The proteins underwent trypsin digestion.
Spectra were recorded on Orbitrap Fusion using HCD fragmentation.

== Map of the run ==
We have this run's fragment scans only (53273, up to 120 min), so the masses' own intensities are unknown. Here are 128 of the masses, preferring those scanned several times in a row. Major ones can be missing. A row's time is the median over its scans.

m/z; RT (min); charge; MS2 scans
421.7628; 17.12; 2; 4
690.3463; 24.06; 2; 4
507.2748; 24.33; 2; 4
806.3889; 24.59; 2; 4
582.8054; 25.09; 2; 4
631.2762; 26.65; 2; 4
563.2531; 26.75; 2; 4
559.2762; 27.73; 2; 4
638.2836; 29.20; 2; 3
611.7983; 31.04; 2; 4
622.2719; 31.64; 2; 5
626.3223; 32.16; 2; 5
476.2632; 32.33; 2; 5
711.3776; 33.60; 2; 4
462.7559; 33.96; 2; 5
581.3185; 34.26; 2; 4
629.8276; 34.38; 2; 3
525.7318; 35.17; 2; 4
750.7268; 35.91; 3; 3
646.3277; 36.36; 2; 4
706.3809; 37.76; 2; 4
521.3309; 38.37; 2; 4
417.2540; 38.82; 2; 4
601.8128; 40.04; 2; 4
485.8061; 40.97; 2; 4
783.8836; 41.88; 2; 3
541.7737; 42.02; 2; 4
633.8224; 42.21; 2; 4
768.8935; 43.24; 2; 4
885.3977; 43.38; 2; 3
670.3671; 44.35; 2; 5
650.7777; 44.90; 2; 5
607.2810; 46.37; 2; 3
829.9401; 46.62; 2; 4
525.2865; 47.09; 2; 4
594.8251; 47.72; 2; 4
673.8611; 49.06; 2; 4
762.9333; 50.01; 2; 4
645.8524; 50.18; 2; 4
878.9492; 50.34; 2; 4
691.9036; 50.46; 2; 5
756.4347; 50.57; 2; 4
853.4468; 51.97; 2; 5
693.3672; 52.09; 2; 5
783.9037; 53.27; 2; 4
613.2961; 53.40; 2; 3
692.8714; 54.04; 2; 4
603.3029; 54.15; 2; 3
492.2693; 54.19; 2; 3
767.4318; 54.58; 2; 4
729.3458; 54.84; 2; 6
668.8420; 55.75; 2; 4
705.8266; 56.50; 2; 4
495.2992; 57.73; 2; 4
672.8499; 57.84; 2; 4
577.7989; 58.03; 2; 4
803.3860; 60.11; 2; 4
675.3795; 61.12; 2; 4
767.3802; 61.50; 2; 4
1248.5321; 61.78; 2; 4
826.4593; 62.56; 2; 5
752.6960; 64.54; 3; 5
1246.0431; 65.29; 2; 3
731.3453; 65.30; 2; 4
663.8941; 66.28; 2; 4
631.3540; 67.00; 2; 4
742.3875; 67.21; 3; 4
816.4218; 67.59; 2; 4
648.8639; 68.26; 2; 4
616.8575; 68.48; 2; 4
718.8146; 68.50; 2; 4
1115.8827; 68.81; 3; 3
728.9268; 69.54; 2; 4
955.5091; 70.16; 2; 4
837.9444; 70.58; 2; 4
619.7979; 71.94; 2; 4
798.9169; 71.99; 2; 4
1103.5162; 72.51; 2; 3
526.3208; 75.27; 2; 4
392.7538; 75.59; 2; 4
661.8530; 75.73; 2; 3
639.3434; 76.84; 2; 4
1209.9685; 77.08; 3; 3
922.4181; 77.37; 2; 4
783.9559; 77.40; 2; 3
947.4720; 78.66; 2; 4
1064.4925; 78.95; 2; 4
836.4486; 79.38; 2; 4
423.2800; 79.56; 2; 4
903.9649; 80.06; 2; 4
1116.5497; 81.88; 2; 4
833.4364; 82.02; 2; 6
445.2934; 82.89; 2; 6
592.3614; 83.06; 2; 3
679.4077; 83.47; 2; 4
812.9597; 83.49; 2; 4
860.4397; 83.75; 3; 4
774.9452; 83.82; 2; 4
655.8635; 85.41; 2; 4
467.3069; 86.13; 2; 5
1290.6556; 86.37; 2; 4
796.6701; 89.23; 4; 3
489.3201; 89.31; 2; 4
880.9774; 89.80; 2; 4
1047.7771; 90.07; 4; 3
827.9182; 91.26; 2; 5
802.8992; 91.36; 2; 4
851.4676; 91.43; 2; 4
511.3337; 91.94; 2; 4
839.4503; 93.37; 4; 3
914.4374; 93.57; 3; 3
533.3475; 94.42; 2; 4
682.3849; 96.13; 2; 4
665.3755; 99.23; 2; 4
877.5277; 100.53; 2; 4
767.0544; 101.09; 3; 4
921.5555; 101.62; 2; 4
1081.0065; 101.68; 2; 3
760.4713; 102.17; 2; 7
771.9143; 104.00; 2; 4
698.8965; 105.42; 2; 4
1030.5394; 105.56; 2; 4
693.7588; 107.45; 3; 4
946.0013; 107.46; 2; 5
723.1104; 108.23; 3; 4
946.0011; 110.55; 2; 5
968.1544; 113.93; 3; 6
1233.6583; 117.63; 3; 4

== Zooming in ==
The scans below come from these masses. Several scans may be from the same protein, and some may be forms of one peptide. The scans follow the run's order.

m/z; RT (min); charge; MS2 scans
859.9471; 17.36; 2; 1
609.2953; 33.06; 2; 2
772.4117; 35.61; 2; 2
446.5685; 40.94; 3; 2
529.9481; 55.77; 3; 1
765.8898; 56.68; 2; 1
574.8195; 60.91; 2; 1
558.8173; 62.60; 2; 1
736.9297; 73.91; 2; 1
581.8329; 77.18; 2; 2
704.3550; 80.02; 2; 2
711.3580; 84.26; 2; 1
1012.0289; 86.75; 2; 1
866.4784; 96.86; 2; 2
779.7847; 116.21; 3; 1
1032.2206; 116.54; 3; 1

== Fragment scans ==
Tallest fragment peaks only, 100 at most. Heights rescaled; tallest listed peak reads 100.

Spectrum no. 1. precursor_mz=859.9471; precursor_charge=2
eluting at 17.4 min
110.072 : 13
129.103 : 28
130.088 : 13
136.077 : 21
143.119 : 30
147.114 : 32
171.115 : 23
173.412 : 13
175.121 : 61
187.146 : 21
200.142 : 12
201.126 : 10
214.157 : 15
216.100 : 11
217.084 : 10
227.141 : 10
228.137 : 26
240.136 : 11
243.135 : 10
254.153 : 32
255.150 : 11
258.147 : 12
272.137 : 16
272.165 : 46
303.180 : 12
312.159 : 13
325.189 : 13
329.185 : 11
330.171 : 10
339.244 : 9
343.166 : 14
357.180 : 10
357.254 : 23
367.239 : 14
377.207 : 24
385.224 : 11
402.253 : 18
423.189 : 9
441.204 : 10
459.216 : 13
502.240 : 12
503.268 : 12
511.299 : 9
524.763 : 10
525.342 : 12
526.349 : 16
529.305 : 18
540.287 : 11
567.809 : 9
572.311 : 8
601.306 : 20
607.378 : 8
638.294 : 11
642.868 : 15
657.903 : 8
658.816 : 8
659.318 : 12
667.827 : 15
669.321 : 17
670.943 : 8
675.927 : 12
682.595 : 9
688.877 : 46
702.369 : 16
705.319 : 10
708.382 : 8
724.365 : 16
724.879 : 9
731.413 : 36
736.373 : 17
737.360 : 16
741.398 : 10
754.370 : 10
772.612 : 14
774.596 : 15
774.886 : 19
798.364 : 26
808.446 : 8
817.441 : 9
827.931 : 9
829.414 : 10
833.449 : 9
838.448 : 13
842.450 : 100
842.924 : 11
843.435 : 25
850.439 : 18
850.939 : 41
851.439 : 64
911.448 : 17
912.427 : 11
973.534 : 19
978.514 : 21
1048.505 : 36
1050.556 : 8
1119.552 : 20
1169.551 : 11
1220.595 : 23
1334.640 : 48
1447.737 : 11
Match: GITINTAHIEYETEK [firm, 99%]
Fragment ions: [(110.072, "immonium H"), (129.103, "y(1)-H2O"), (130.088, "y(1)-NH3"), (136.077, "immonium Y"), (143.119, "a(2)"), (147.114, "y(1)"), (171.115, "b(2)"), (254.153, "b(3)-H2O"), (258.147, "y(2)-H2O"), (272.165, "b(3)"), (329.185, "int. TIN"), (367.239, "b(4)-H2O"), (377.207, "y(3)"), (524.763, "y(8)^2+"), (658.816, "y(11)-H2O^2+"), (659.318, "y(11)-NH3^2+"), (667.827, "y(11)^2+"), (669.321, "y(5)"), (724.365, "y(12)^2+"), (774.886, "y(13)^2+"), (798.364, "y(6)"), (808.446, "b(8)"), (850.939, "parent-H2O^2+"), (851.439, "parent-NH3^2+"), (911.448, "y(7)"), (1048.505, "y(8)"), (1050.556, "b(10)"), (1119.552, "y(9)"), (1220.595, "y(10)"), (1334.640, "y(11)"), (1447.737, "y(12)")]

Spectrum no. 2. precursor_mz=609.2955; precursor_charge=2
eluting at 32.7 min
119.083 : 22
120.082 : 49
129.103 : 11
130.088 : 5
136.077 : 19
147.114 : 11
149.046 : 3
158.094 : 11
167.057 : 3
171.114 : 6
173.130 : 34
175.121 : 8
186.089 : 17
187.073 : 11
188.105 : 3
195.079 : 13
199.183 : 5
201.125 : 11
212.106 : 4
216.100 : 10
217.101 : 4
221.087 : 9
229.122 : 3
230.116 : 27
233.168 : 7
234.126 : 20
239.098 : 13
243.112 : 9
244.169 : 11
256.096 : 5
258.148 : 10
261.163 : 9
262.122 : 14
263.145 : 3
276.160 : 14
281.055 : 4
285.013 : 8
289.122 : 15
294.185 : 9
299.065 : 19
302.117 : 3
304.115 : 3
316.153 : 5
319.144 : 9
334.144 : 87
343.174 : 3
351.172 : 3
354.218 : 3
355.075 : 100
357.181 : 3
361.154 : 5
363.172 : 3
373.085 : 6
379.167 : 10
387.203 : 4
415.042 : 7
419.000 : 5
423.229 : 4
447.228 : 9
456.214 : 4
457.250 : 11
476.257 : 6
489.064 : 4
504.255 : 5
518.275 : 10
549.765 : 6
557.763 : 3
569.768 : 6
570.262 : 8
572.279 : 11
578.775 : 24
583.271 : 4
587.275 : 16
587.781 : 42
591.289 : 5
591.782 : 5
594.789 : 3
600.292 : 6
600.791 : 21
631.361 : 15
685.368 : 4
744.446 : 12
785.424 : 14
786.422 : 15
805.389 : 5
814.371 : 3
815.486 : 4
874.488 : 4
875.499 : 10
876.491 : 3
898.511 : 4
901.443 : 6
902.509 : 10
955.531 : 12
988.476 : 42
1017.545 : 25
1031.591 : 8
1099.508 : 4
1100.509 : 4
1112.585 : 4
Match: TQSDTIDYFK [firm, 99%]
Fragment ions: [(120.082, "immonium F"), (129.103, "y(1)-H2O"), (130.088, "y(1)-NH3"), (136.077, "immonium Y"), (147.114, "y(1)"), (212.106, "b(2)-H2O"), (230.116, "b(2)"), (294.185, "y(2)"), (457.250, "y(3)"), (549.765, "y(9)-H2O^2+"), (572.279, "y(4)"), (600.292, "parent-H2O^2+"), (685.368, "y(5)"), (901.443, "y(7)"), (988.476, "y(8)"), (1099.508, "y(9)-NH3"), (1100.509, "y(9)-NH3 isotope")]

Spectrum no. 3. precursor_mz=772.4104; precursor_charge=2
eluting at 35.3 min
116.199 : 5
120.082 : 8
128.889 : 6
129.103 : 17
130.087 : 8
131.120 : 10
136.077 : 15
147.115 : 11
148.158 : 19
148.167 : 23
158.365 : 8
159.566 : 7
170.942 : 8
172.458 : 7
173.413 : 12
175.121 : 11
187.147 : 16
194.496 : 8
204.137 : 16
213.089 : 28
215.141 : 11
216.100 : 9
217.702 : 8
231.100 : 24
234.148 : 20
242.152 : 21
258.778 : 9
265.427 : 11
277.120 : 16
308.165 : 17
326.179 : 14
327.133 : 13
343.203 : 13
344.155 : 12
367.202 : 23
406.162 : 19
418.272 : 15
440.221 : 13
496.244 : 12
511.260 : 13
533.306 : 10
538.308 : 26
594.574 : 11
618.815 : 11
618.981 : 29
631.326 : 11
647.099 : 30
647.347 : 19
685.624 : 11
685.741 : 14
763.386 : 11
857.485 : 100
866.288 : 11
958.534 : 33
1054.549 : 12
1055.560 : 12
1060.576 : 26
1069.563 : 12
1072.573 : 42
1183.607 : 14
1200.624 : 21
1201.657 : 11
Match: ETIQNTPINDALSK [firm, 99%]
Fragment ions: [(129.103, "y(1)-H2O"), (130.087, "y(1)-NH3"), (147.115, "y(1)"), (213.089, "b(2)-H2O"), (231.100, "b(2)"), (234.148, "y(2)"), (326.179, "b(3)-H2O"), (343.203, "int. TIQ"), (418.272, "y(4)"), (440.221, "int. PIND"), (511.260, "int. PINDA"), (533.306, "y(5)"), (647.347, "y(6)"), (857.485, "y(8)"), (958.534, "y(9)"), (1055.560, "y(10)-NH3"), (1072.573, "y(10)"), (1183.607, "y(11)-NH3"), (1200.624, "y(11)")]

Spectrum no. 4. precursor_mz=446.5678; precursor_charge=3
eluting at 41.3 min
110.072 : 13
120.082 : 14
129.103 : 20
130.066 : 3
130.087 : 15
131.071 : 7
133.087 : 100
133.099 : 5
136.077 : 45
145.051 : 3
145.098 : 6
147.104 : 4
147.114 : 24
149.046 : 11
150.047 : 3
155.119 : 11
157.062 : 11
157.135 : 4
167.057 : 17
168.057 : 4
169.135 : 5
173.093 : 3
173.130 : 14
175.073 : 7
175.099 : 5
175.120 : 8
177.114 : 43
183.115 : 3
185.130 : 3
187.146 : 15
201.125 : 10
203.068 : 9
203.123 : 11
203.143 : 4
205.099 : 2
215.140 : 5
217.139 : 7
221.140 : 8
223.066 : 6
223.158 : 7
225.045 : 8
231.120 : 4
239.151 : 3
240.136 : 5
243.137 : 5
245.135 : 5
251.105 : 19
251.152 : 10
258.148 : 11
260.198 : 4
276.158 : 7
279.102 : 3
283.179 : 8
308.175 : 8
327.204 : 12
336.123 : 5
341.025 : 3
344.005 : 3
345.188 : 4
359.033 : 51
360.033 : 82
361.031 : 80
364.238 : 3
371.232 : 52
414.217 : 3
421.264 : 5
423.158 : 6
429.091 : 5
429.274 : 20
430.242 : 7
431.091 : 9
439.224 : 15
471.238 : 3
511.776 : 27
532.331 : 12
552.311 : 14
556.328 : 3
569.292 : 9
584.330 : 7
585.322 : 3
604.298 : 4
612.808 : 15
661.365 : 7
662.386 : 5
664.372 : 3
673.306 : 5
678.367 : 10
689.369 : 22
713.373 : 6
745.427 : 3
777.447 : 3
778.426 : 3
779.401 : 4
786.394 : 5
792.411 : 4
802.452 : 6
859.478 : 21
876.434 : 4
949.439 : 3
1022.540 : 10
Match: LSDYGLHLYEK [firm, 99%]
Fragment ions: [(110.072, "immonium H"), (129.103, "y(1)-H2O"), (130.087, "y(1)-NH3"), (136.077, "immonium Y"), (147.114, "y(1)"), (173.130, "a(2)"), (183.115, "b(2)-H2O"), (201.125, "b(2)"), (258.148, "y(2)-H2O"), (276.158, "y(2)"), (308.175, "int. GLH"), (336.123, "int. DYG"), (345.188, "y(5)^2+"), (364.238, "int. LHL"), (414.217, "int. HLY"), (423.158, "int. SDYG"), (430.242, "y(7)^2+"), (439.224, "y(3)"), (471.238, "int. YGLH"), (511.776, "y(8)^2+"), (552.311, "y(4)"), (569.292, "y(9)^2+"), (604.298, "y(10)-NH3^2+"), (612.808, "y(10)^2+"), (689.369, "y(5)"), (786.394, "b(7)"), (802.452, "y(6)"), (859.478, "y(7)"), (1022.540, "y(8)")]

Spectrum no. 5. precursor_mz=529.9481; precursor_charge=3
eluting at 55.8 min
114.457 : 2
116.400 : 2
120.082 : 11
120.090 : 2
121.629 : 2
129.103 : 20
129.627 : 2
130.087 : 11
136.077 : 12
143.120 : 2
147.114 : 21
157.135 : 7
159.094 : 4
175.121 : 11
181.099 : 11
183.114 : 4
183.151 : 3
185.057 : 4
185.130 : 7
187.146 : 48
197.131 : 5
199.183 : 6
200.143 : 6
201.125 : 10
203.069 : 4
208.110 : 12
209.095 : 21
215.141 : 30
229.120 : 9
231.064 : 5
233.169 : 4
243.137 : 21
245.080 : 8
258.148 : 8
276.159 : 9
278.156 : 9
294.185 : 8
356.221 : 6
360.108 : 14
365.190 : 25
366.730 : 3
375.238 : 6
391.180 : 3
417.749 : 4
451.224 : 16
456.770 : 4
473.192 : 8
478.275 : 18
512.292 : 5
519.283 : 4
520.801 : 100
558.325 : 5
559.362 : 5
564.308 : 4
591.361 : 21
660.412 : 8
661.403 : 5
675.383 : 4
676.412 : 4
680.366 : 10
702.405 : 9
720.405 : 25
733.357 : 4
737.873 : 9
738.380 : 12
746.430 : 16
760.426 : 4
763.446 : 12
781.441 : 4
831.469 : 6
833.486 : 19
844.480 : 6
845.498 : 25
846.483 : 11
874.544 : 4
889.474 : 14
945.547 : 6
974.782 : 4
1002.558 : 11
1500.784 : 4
Match: IDDELIEQIKDEK [firm, 99%]
Fragment ions: [(129.103, "y(1)-H2O"), (130.087, "y(1)-NH3"), (147.114, "y(1)"), (201.125, "a(2)"), (229.120, "b(2)"), (258.148, "y(2)-H2O"), (276.159, "y(2)"), (391.180, "y(3)"), (473.192, "b(4)"), (519.283, "y(4)"), (558.325, "y(9)^2+"), (680.366, "y(11)^2+"), (737.873, "y(12)^2+"), (738.380, "y(12)^2+ isotope"), (760.426, "y(6)"), (889.474, "y(7)"), (1002.558, "y(8)")]
Likely also present: QPIELLSMK/2 at m/z 529.81, with y(2) 278.156, y(3) 365.190, y(4) 478.275, y(5) 591.361, y(6) 720.405, y(7) 833.486

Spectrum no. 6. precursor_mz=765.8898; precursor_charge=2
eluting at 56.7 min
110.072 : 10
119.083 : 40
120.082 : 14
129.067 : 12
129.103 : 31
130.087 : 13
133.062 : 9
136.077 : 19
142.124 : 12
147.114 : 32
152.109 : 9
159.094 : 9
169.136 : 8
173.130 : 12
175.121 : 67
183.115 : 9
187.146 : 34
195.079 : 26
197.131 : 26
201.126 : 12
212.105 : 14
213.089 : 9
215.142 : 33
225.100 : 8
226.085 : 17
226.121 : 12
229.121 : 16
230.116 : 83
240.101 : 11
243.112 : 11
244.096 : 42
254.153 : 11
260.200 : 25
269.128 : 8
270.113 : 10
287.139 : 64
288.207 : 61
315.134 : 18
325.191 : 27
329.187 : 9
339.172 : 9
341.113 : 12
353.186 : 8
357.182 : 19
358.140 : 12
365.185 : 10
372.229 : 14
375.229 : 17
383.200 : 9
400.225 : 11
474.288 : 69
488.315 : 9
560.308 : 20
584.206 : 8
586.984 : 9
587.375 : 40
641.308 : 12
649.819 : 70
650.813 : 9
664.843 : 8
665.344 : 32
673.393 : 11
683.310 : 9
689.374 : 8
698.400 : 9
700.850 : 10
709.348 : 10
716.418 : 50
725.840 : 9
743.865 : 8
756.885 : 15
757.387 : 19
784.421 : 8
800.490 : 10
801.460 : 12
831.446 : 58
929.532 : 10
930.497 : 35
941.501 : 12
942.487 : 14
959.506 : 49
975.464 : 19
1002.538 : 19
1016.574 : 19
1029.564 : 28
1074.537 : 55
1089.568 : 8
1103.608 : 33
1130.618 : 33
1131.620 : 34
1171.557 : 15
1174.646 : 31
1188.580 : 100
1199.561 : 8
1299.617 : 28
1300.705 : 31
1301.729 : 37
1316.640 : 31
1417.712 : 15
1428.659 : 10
Match: LTQNDQDELWLR [firm, 99%]
Fragment ions: [(159.094, "immonium W"), (175.121, "y(1)"), (187.146, "a(2)"), (197.131, "b(2)-H2O"), (215.142, "b(2)"), (288.207, "y(2)"), (325.191, "b(3)-H2O"), (358.140, "int. QND"), (474.288, "y(3)"), (587.375, "y(4)"), (649.819, "y(10)-H2O^2+"), (683.310, "b(6)-NH3"), (698.400, "y(5)-H2O"), (709.348, "y(11)^2+"), (716.418, "y(5)"), (756.885, "parent-H2O^2+"), (757.387, "parent-H2O^2+ isotope"), (831.446, "y(6)"), (941.501, "y(7)-H2O"), (942.487, "y(7)-NH3"), (959.506, "y(7)"), (1074.537, "y(8)"), (1171.557, "y(9)-NH3"), (1188.580, "y(9)"), (1299.617, "y(10)-NH3"), (1316.640, "y(10)")]

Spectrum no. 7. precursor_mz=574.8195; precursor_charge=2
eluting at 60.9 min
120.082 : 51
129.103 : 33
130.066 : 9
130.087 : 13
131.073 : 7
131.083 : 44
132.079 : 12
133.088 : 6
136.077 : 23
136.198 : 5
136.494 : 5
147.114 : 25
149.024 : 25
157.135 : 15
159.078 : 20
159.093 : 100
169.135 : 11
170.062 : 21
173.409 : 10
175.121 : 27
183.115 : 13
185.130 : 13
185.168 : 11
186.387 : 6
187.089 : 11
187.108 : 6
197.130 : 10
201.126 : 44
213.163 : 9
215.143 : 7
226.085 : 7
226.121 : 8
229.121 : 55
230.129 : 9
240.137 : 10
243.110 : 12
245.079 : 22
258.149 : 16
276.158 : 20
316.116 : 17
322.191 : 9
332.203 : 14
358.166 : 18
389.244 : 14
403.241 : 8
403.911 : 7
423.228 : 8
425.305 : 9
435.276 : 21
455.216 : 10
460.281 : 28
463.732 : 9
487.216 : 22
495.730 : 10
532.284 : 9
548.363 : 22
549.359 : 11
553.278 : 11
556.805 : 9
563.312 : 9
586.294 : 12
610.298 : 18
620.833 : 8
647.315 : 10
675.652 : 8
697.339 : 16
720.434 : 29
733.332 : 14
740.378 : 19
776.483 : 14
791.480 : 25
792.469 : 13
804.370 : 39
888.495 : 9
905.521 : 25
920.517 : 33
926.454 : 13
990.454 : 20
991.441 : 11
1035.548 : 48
Match: IDEAFLAIEK [firm, 99%]
Fragment ions: [(120.082, "immonium F"), (129.103, "y(1)-H2O"), (130.087, "y(1)-NH3"), (147.114, "y(1)"), (201.126, "a(2)"), (229.121, "b(2)"), (258.149, "y(2)-H2O"), (276.158, "y(2)"), (316.116, "int. DEA"), (358.166, "b(3)"), (389.244, "y(3)"), (403.241, "int. AFLA"), (460.281, "y(4)"), (720.434, "y(6)"), (791.480, "y(7)"), (920.517, "y(8)"), (1035.548, "y(9)")]
Likely also present: SAWAM(ox)YFEK/2 at m/z 574.77, with b(2) 159.078, y(3) 423.228, y(4) 586.294, y(5) 733.332, y(6) 804.370, y(7) 990.454

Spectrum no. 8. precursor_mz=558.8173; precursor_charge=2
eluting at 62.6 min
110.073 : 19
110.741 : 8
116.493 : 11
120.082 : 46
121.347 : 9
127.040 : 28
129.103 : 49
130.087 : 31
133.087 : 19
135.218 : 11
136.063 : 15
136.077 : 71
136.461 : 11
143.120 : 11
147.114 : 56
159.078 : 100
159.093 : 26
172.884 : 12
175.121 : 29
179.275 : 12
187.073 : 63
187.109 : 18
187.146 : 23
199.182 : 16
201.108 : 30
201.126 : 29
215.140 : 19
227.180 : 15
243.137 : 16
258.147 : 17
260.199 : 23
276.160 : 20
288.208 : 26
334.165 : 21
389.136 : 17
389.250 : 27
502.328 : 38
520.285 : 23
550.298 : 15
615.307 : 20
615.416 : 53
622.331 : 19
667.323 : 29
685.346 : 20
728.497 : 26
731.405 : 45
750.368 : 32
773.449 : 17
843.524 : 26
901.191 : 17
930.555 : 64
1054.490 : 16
Match: ASIDDLILEK [good, 85%]
Fragment ions: [(129.103, "y(1)-H2O"), (130.087, "y(1)-NH3"), (147.114, "y(1)"), (159.078, "b(2)"), (258.147, "y(2)-H2O"), (276.160, "y(2)"), (389.250, "y(3)"), (502.328, "y(4)"), (550.298, "parent-NH3^2+"), (615.307, "b(6)"), (615.416, "y(5)")]

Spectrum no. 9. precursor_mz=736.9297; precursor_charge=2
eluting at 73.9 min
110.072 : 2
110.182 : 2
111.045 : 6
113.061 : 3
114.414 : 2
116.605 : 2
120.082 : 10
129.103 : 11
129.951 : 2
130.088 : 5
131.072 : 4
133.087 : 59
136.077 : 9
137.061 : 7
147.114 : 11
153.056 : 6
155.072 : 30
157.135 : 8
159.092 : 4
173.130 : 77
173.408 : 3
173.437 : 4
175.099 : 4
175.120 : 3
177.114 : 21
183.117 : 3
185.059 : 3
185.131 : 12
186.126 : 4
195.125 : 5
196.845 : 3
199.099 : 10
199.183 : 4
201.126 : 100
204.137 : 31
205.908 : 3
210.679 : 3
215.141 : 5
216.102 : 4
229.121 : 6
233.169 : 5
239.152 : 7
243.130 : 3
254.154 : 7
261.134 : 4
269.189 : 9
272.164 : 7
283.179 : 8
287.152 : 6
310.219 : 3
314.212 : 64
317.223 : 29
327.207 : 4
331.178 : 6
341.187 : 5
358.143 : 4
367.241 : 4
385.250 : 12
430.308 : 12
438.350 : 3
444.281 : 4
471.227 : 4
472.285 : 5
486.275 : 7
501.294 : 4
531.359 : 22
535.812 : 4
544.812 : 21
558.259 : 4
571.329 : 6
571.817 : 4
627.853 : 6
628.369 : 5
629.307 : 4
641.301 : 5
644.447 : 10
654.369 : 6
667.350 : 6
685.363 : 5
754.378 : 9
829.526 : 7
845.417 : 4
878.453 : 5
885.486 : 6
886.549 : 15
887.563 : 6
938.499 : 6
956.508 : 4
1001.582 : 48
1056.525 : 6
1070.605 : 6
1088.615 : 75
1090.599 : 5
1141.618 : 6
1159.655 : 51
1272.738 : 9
Match: SLLASN(deam)GGQITILGK [firm, 99%]
Fragment ions: [(129.103, "y(1)-H2O"), (130.088, "y(1)-NH3"), (147.114, "y(1)"), (157.135, "int. LA-CO"), (173.130, "a(2)"), (183.117, "b(2)-H2O"), (185.131, "int. LA"), (186.126, "y(2)-H2O"), (201.126, "b(2)"), (204.137, "y(2)"), (215.141, "int. IT"), (254.154, "int. LAS-H2O"), (272.164, "int. LAS"), (314.212, "b(3)"), (317.223, "y(3)"), (358.143, "int. N(deam)GGQ"), (367.241, "b(4)-H2O"), (385.250, "b(4)"), (430.308, "y(4)"), (472.285, "b(5)"), (501.294, "y(10)^2+"), (531.359, "y(5)"), (535.812, "y(11)-H2O^2+"), (544.812, "y(11)^2+"), (571.329, "y(12)-H2O^2+"), (571.817, "y(12)-NH3^2+"), (644.447, "y(6)"), (829.526, "y(8)"), (886.549, "y(9)"), (1001.582, "y(10)"), (1070.605, "y(11)-H2O"), (1088.615, "y(11)"), (1159.655, "y(12)"), (1272.738, "y(13)")]

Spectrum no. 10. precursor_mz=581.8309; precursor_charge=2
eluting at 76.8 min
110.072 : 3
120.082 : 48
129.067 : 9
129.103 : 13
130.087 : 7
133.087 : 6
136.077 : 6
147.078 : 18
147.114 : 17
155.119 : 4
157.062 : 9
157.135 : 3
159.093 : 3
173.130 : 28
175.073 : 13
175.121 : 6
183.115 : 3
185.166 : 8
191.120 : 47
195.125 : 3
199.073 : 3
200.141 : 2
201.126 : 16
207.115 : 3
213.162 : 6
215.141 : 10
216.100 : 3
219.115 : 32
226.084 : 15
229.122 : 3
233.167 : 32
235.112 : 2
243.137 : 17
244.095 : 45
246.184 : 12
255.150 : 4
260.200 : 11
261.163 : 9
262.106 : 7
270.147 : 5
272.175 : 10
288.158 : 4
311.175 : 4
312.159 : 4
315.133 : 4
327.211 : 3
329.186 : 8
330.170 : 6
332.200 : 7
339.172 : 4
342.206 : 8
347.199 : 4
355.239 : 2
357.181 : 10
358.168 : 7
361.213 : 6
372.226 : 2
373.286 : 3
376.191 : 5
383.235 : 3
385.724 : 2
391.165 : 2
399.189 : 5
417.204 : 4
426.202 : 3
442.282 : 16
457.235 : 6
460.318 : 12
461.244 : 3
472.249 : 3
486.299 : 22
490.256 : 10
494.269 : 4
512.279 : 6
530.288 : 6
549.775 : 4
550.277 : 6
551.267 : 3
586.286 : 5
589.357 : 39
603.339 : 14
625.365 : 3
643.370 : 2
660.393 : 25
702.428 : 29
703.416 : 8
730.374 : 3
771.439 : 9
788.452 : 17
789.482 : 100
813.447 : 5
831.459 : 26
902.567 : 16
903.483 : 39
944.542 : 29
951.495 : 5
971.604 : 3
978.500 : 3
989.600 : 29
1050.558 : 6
Match: AFLEVIEDVK [firm, 99%]
Fragment ions: [(120.082, "immonium F"), (129.103, "y(1)-H2O"), (130.087, "y(1)-NH3"), (147.114, "y(1)"), (191.120, "a(2)"), (219.115, "b(2)"), (246.184, "y(2)"), (332.200, "b(3)"), (342.206, "int. LEV"), (358.168, "int. IED"), (361.213, "y(3)"), (457.235, "int. VIED"), (461.244, "b(4)"), (472.249, "y(4)-H2O"), (490.256, "y(4)"), (603.339, "y(5)"), (813.447, "y(7)-H2O"), (831.459, "y(7)"), (944.542, "y(8)")]

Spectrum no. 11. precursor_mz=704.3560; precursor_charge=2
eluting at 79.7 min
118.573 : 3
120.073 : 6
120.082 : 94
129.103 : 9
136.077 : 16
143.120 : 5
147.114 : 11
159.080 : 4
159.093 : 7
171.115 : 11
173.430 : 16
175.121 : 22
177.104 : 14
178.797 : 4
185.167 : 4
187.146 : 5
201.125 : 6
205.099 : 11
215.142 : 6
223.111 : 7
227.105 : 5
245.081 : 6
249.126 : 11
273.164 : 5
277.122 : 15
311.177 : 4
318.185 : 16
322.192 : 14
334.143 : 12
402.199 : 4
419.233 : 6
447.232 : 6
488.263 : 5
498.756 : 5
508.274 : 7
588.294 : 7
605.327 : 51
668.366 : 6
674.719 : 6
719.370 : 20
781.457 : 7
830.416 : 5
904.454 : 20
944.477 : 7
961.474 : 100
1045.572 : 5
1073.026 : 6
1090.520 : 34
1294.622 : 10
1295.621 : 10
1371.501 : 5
Match: LGFEGGQNPWFR [firm, 99%]
Fragment ions: [(120.082, "immonium F"), (143.120, "a(2)"), (159.093, "immonium W"), (171.115, "b(2)"), (175.121, "y(1)"), (177.104, "int. GF-CO"), (205.099, "int. GF"), (249.126, "int. FE-CO"), (277.122, "int. FE"), (318.185, "b(3)"), (322.192, "y(2)"), (334.143, "int. GFE"), (419.233, "a(4)"), (447.232, "b(4)"), (508.274, "y(3)"), (605.327, "y(4)"), (719.370, "y(5)"), (904.454, "y(7)"), (961.474, "y(8)"), (1090.520, "y(9)"), (1294.622, "y(11)"), (1295.621, "y(11) isotope")]

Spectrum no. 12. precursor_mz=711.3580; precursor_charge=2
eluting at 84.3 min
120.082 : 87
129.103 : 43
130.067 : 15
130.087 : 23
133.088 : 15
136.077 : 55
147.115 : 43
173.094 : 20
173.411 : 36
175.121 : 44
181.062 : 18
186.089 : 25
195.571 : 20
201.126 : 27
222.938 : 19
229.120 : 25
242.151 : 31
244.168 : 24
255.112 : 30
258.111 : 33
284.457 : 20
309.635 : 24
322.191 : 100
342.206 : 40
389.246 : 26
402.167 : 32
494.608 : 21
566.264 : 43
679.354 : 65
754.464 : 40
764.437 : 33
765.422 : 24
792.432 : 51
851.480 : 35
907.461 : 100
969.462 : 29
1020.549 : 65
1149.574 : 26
Match: GSQELDLIEDFR [firm, 99%]
Fragment ions: [(120.082, "immonium F"), (175.121, "y(1)"), (201.126, "int. LD-CO"), (229.120, "int. LD"), (255.112, "b(3)-H2O"), (258.111, "int. QE"), (322.191, "y(2)"), (342.206, "int. LDL"), (402.167, "b(4)"), (566.264, "y(4)"), (679.354, "y(5)"), (792.432, "y(6)"), (907.461, "y(7)"), (1020.549, "y(8)")]

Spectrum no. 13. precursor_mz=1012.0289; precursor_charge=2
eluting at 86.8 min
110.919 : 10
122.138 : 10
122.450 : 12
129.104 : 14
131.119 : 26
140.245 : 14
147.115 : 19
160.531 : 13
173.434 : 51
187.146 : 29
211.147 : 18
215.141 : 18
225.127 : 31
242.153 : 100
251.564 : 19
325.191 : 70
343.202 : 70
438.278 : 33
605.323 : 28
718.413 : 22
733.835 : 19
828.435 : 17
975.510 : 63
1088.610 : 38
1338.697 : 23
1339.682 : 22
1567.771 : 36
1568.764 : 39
Match: IQTINDSYIEQIDEITK [good, 90%]
Fragment ions: [(129.104, "y(1)-H2O"), (147.115, "y(1)"), (187.146, "int. TI-CO"), (215.141, "int. TI"), (225.127, "b(2)-NH3"), (242.153, "b(2)"), (325.191, "b(3)-H2O"), (343.202, "b(3)"), (438.278, "b(4)-H2O"), (605.323, "y(5)"), (718.413, "y(6)"), (975.510, "y(8)"), (1338.697, "y(11)"), (1567.771, "y(13)"), (1568.764, "y(13) isotope")]

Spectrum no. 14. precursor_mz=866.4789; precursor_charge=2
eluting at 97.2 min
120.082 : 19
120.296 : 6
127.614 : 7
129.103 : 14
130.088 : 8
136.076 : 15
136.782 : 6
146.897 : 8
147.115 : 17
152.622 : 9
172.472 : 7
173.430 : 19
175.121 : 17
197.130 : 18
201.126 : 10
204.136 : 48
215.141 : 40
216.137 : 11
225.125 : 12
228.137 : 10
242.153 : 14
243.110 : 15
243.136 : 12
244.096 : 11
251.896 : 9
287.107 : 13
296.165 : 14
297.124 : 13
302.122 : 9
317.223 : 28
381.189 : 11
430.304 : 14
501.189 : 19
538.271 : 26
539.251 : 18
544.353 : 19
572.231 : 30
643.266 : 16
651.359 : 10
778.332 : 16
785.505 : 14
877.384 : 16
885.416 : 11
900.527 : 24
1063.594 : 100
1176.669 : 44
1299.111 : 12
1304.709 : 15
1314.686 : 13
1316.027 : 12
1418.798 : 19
Match: ELANQIYDQLNILGK [firm, 99%]
Fragment ions: [(129.103, "y(1)-H2O"), (130.088, "y(1)-NH3"), (136.076, "immonium Y"), (147.115, "y(1)"), (204.136, "y(2)"), (215.141, "a(2)"), (225.125, "b(2)-H2O"), (228.137, "int. LN"), (242.153, "int. QI"), (243.110, "int. NQ"), (243.136, "b(2)"), (244.096, "int. DQ"), (296.165, "b(3)-H2O"), (317.223, "y(3)"), (430.304, "y(4)"), (538.271, "b(5)-H2O"), (539.251, "b(5)-NH3"), (544.353, "y(5)"), (651.359, "b(6)-H2O"), (785.505, "y(7)"), (900.527, "y(8)"), (1063.594, "y(9)"), (1176.669, "y(10)"), (1304.709, "y(11)"), (1418.798, "y(12)")]

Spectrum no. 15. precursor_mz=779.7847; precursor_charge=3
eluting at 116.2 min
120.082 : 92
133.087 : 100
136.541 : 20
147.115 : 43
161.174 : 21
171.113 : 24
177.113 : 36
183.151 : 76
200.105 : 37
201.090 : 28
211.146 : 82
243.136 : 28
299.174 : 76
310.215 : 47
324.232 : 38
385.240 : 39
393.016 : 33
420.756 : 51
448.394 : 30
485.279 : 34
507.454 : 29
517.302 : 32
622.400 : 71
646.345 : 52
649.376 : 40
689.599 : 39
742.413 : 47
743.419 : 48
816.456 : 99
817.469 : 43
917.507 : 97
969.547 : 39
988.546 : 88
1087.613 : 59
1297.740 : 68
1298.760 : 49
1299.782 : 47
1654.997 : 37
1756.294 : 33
Match: QAVPLLFAEAPLVATGIEADIAK [firm, 98%]
Fragment ions: [(120.082, "immonium F"), (147.115, "y(1)"), (171.113, "int. AV"), (183.151, "int. PL-CO"), (200.105, "b(2)"), (201.090, "int. AE"), (211.146, "int. PL"), (243.136, "int. IE"), (299.174, "b(3)"), (310.215, "int. VPL"), (324.232, "int. PLL"), (517.302, "y(5)"), (622.400, "b(6)"), (646.345, "y(6)"), (649.376, "y(13)^2+"), (742.413, "y(7)-NH3"), (816.456, "y(8)"), (917.507, "y(9)"), (969.547, "b(9)"), (988.546, "y(10)"), (1087.613, "y(11)"), (1297.740, "y(13)")]

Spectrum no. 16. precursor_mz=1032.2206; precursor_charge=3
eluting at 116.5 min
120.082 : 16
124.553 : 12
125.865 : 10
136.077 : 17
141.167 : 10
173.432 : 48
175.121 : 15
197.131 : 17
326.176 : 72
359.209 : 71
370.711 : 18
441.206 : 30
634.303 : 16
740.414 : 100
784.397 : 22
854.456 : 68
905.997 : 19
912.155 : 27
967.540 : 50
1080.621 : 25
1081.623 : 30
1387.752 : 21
Match: VLPVEDM(ox)PYLEDGTPLDIILNPQGVPSR with an M+1 precursor [tentative, 60%]
Fragment ions: [(136.077, "immonium Y"), (175.121, "y(1)"), (197.131, "int. PV"), (326.176, "int. PVE"), (359.209, "y(3)"), (370.711, "y(7)^2+"), (441.206, "int. PVED"), (740.414, "y(7)"), (854.456, "y(8)"), (967.540, "y(9)"), (1080.621, "y(10)"), (1081.623, "y(10) isotope")]

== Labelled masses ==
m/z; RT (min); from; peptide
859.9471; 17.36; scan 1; GITINTAHIEYETEK
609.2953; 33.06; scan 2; TQSDTIDYFK
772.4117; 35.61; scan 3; ETIQNTPINDALSK
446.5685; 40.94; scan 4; LSDYGLHLYEK
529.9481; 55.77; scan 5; IDDELIEQIKDEK
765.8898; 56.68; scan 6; LTQNDQDELWLR
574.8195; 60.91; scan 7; IDEAFLAIEK
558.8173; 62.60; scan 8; ASIDDLILEK
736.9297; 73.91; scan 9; SLLASN(deam)GGQITILGK
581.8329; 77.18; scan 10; AFLEVIEDVK
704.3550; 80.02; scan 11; LGFEGGQNPWFR
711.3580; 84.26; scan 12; GSQELDLIEDFR
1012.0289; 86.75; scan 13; IQTINDSYIEQIDEITK
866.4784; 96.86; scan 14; ELANQIYDQLNILGK
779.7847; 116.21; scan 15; QAVPLLFAEAPLVATGIEADIAK
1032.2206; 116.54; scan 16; VLPVEDM(ox)PYLEDGTPLDIILNPQGVPSR with an M+1 precursor (uncertain)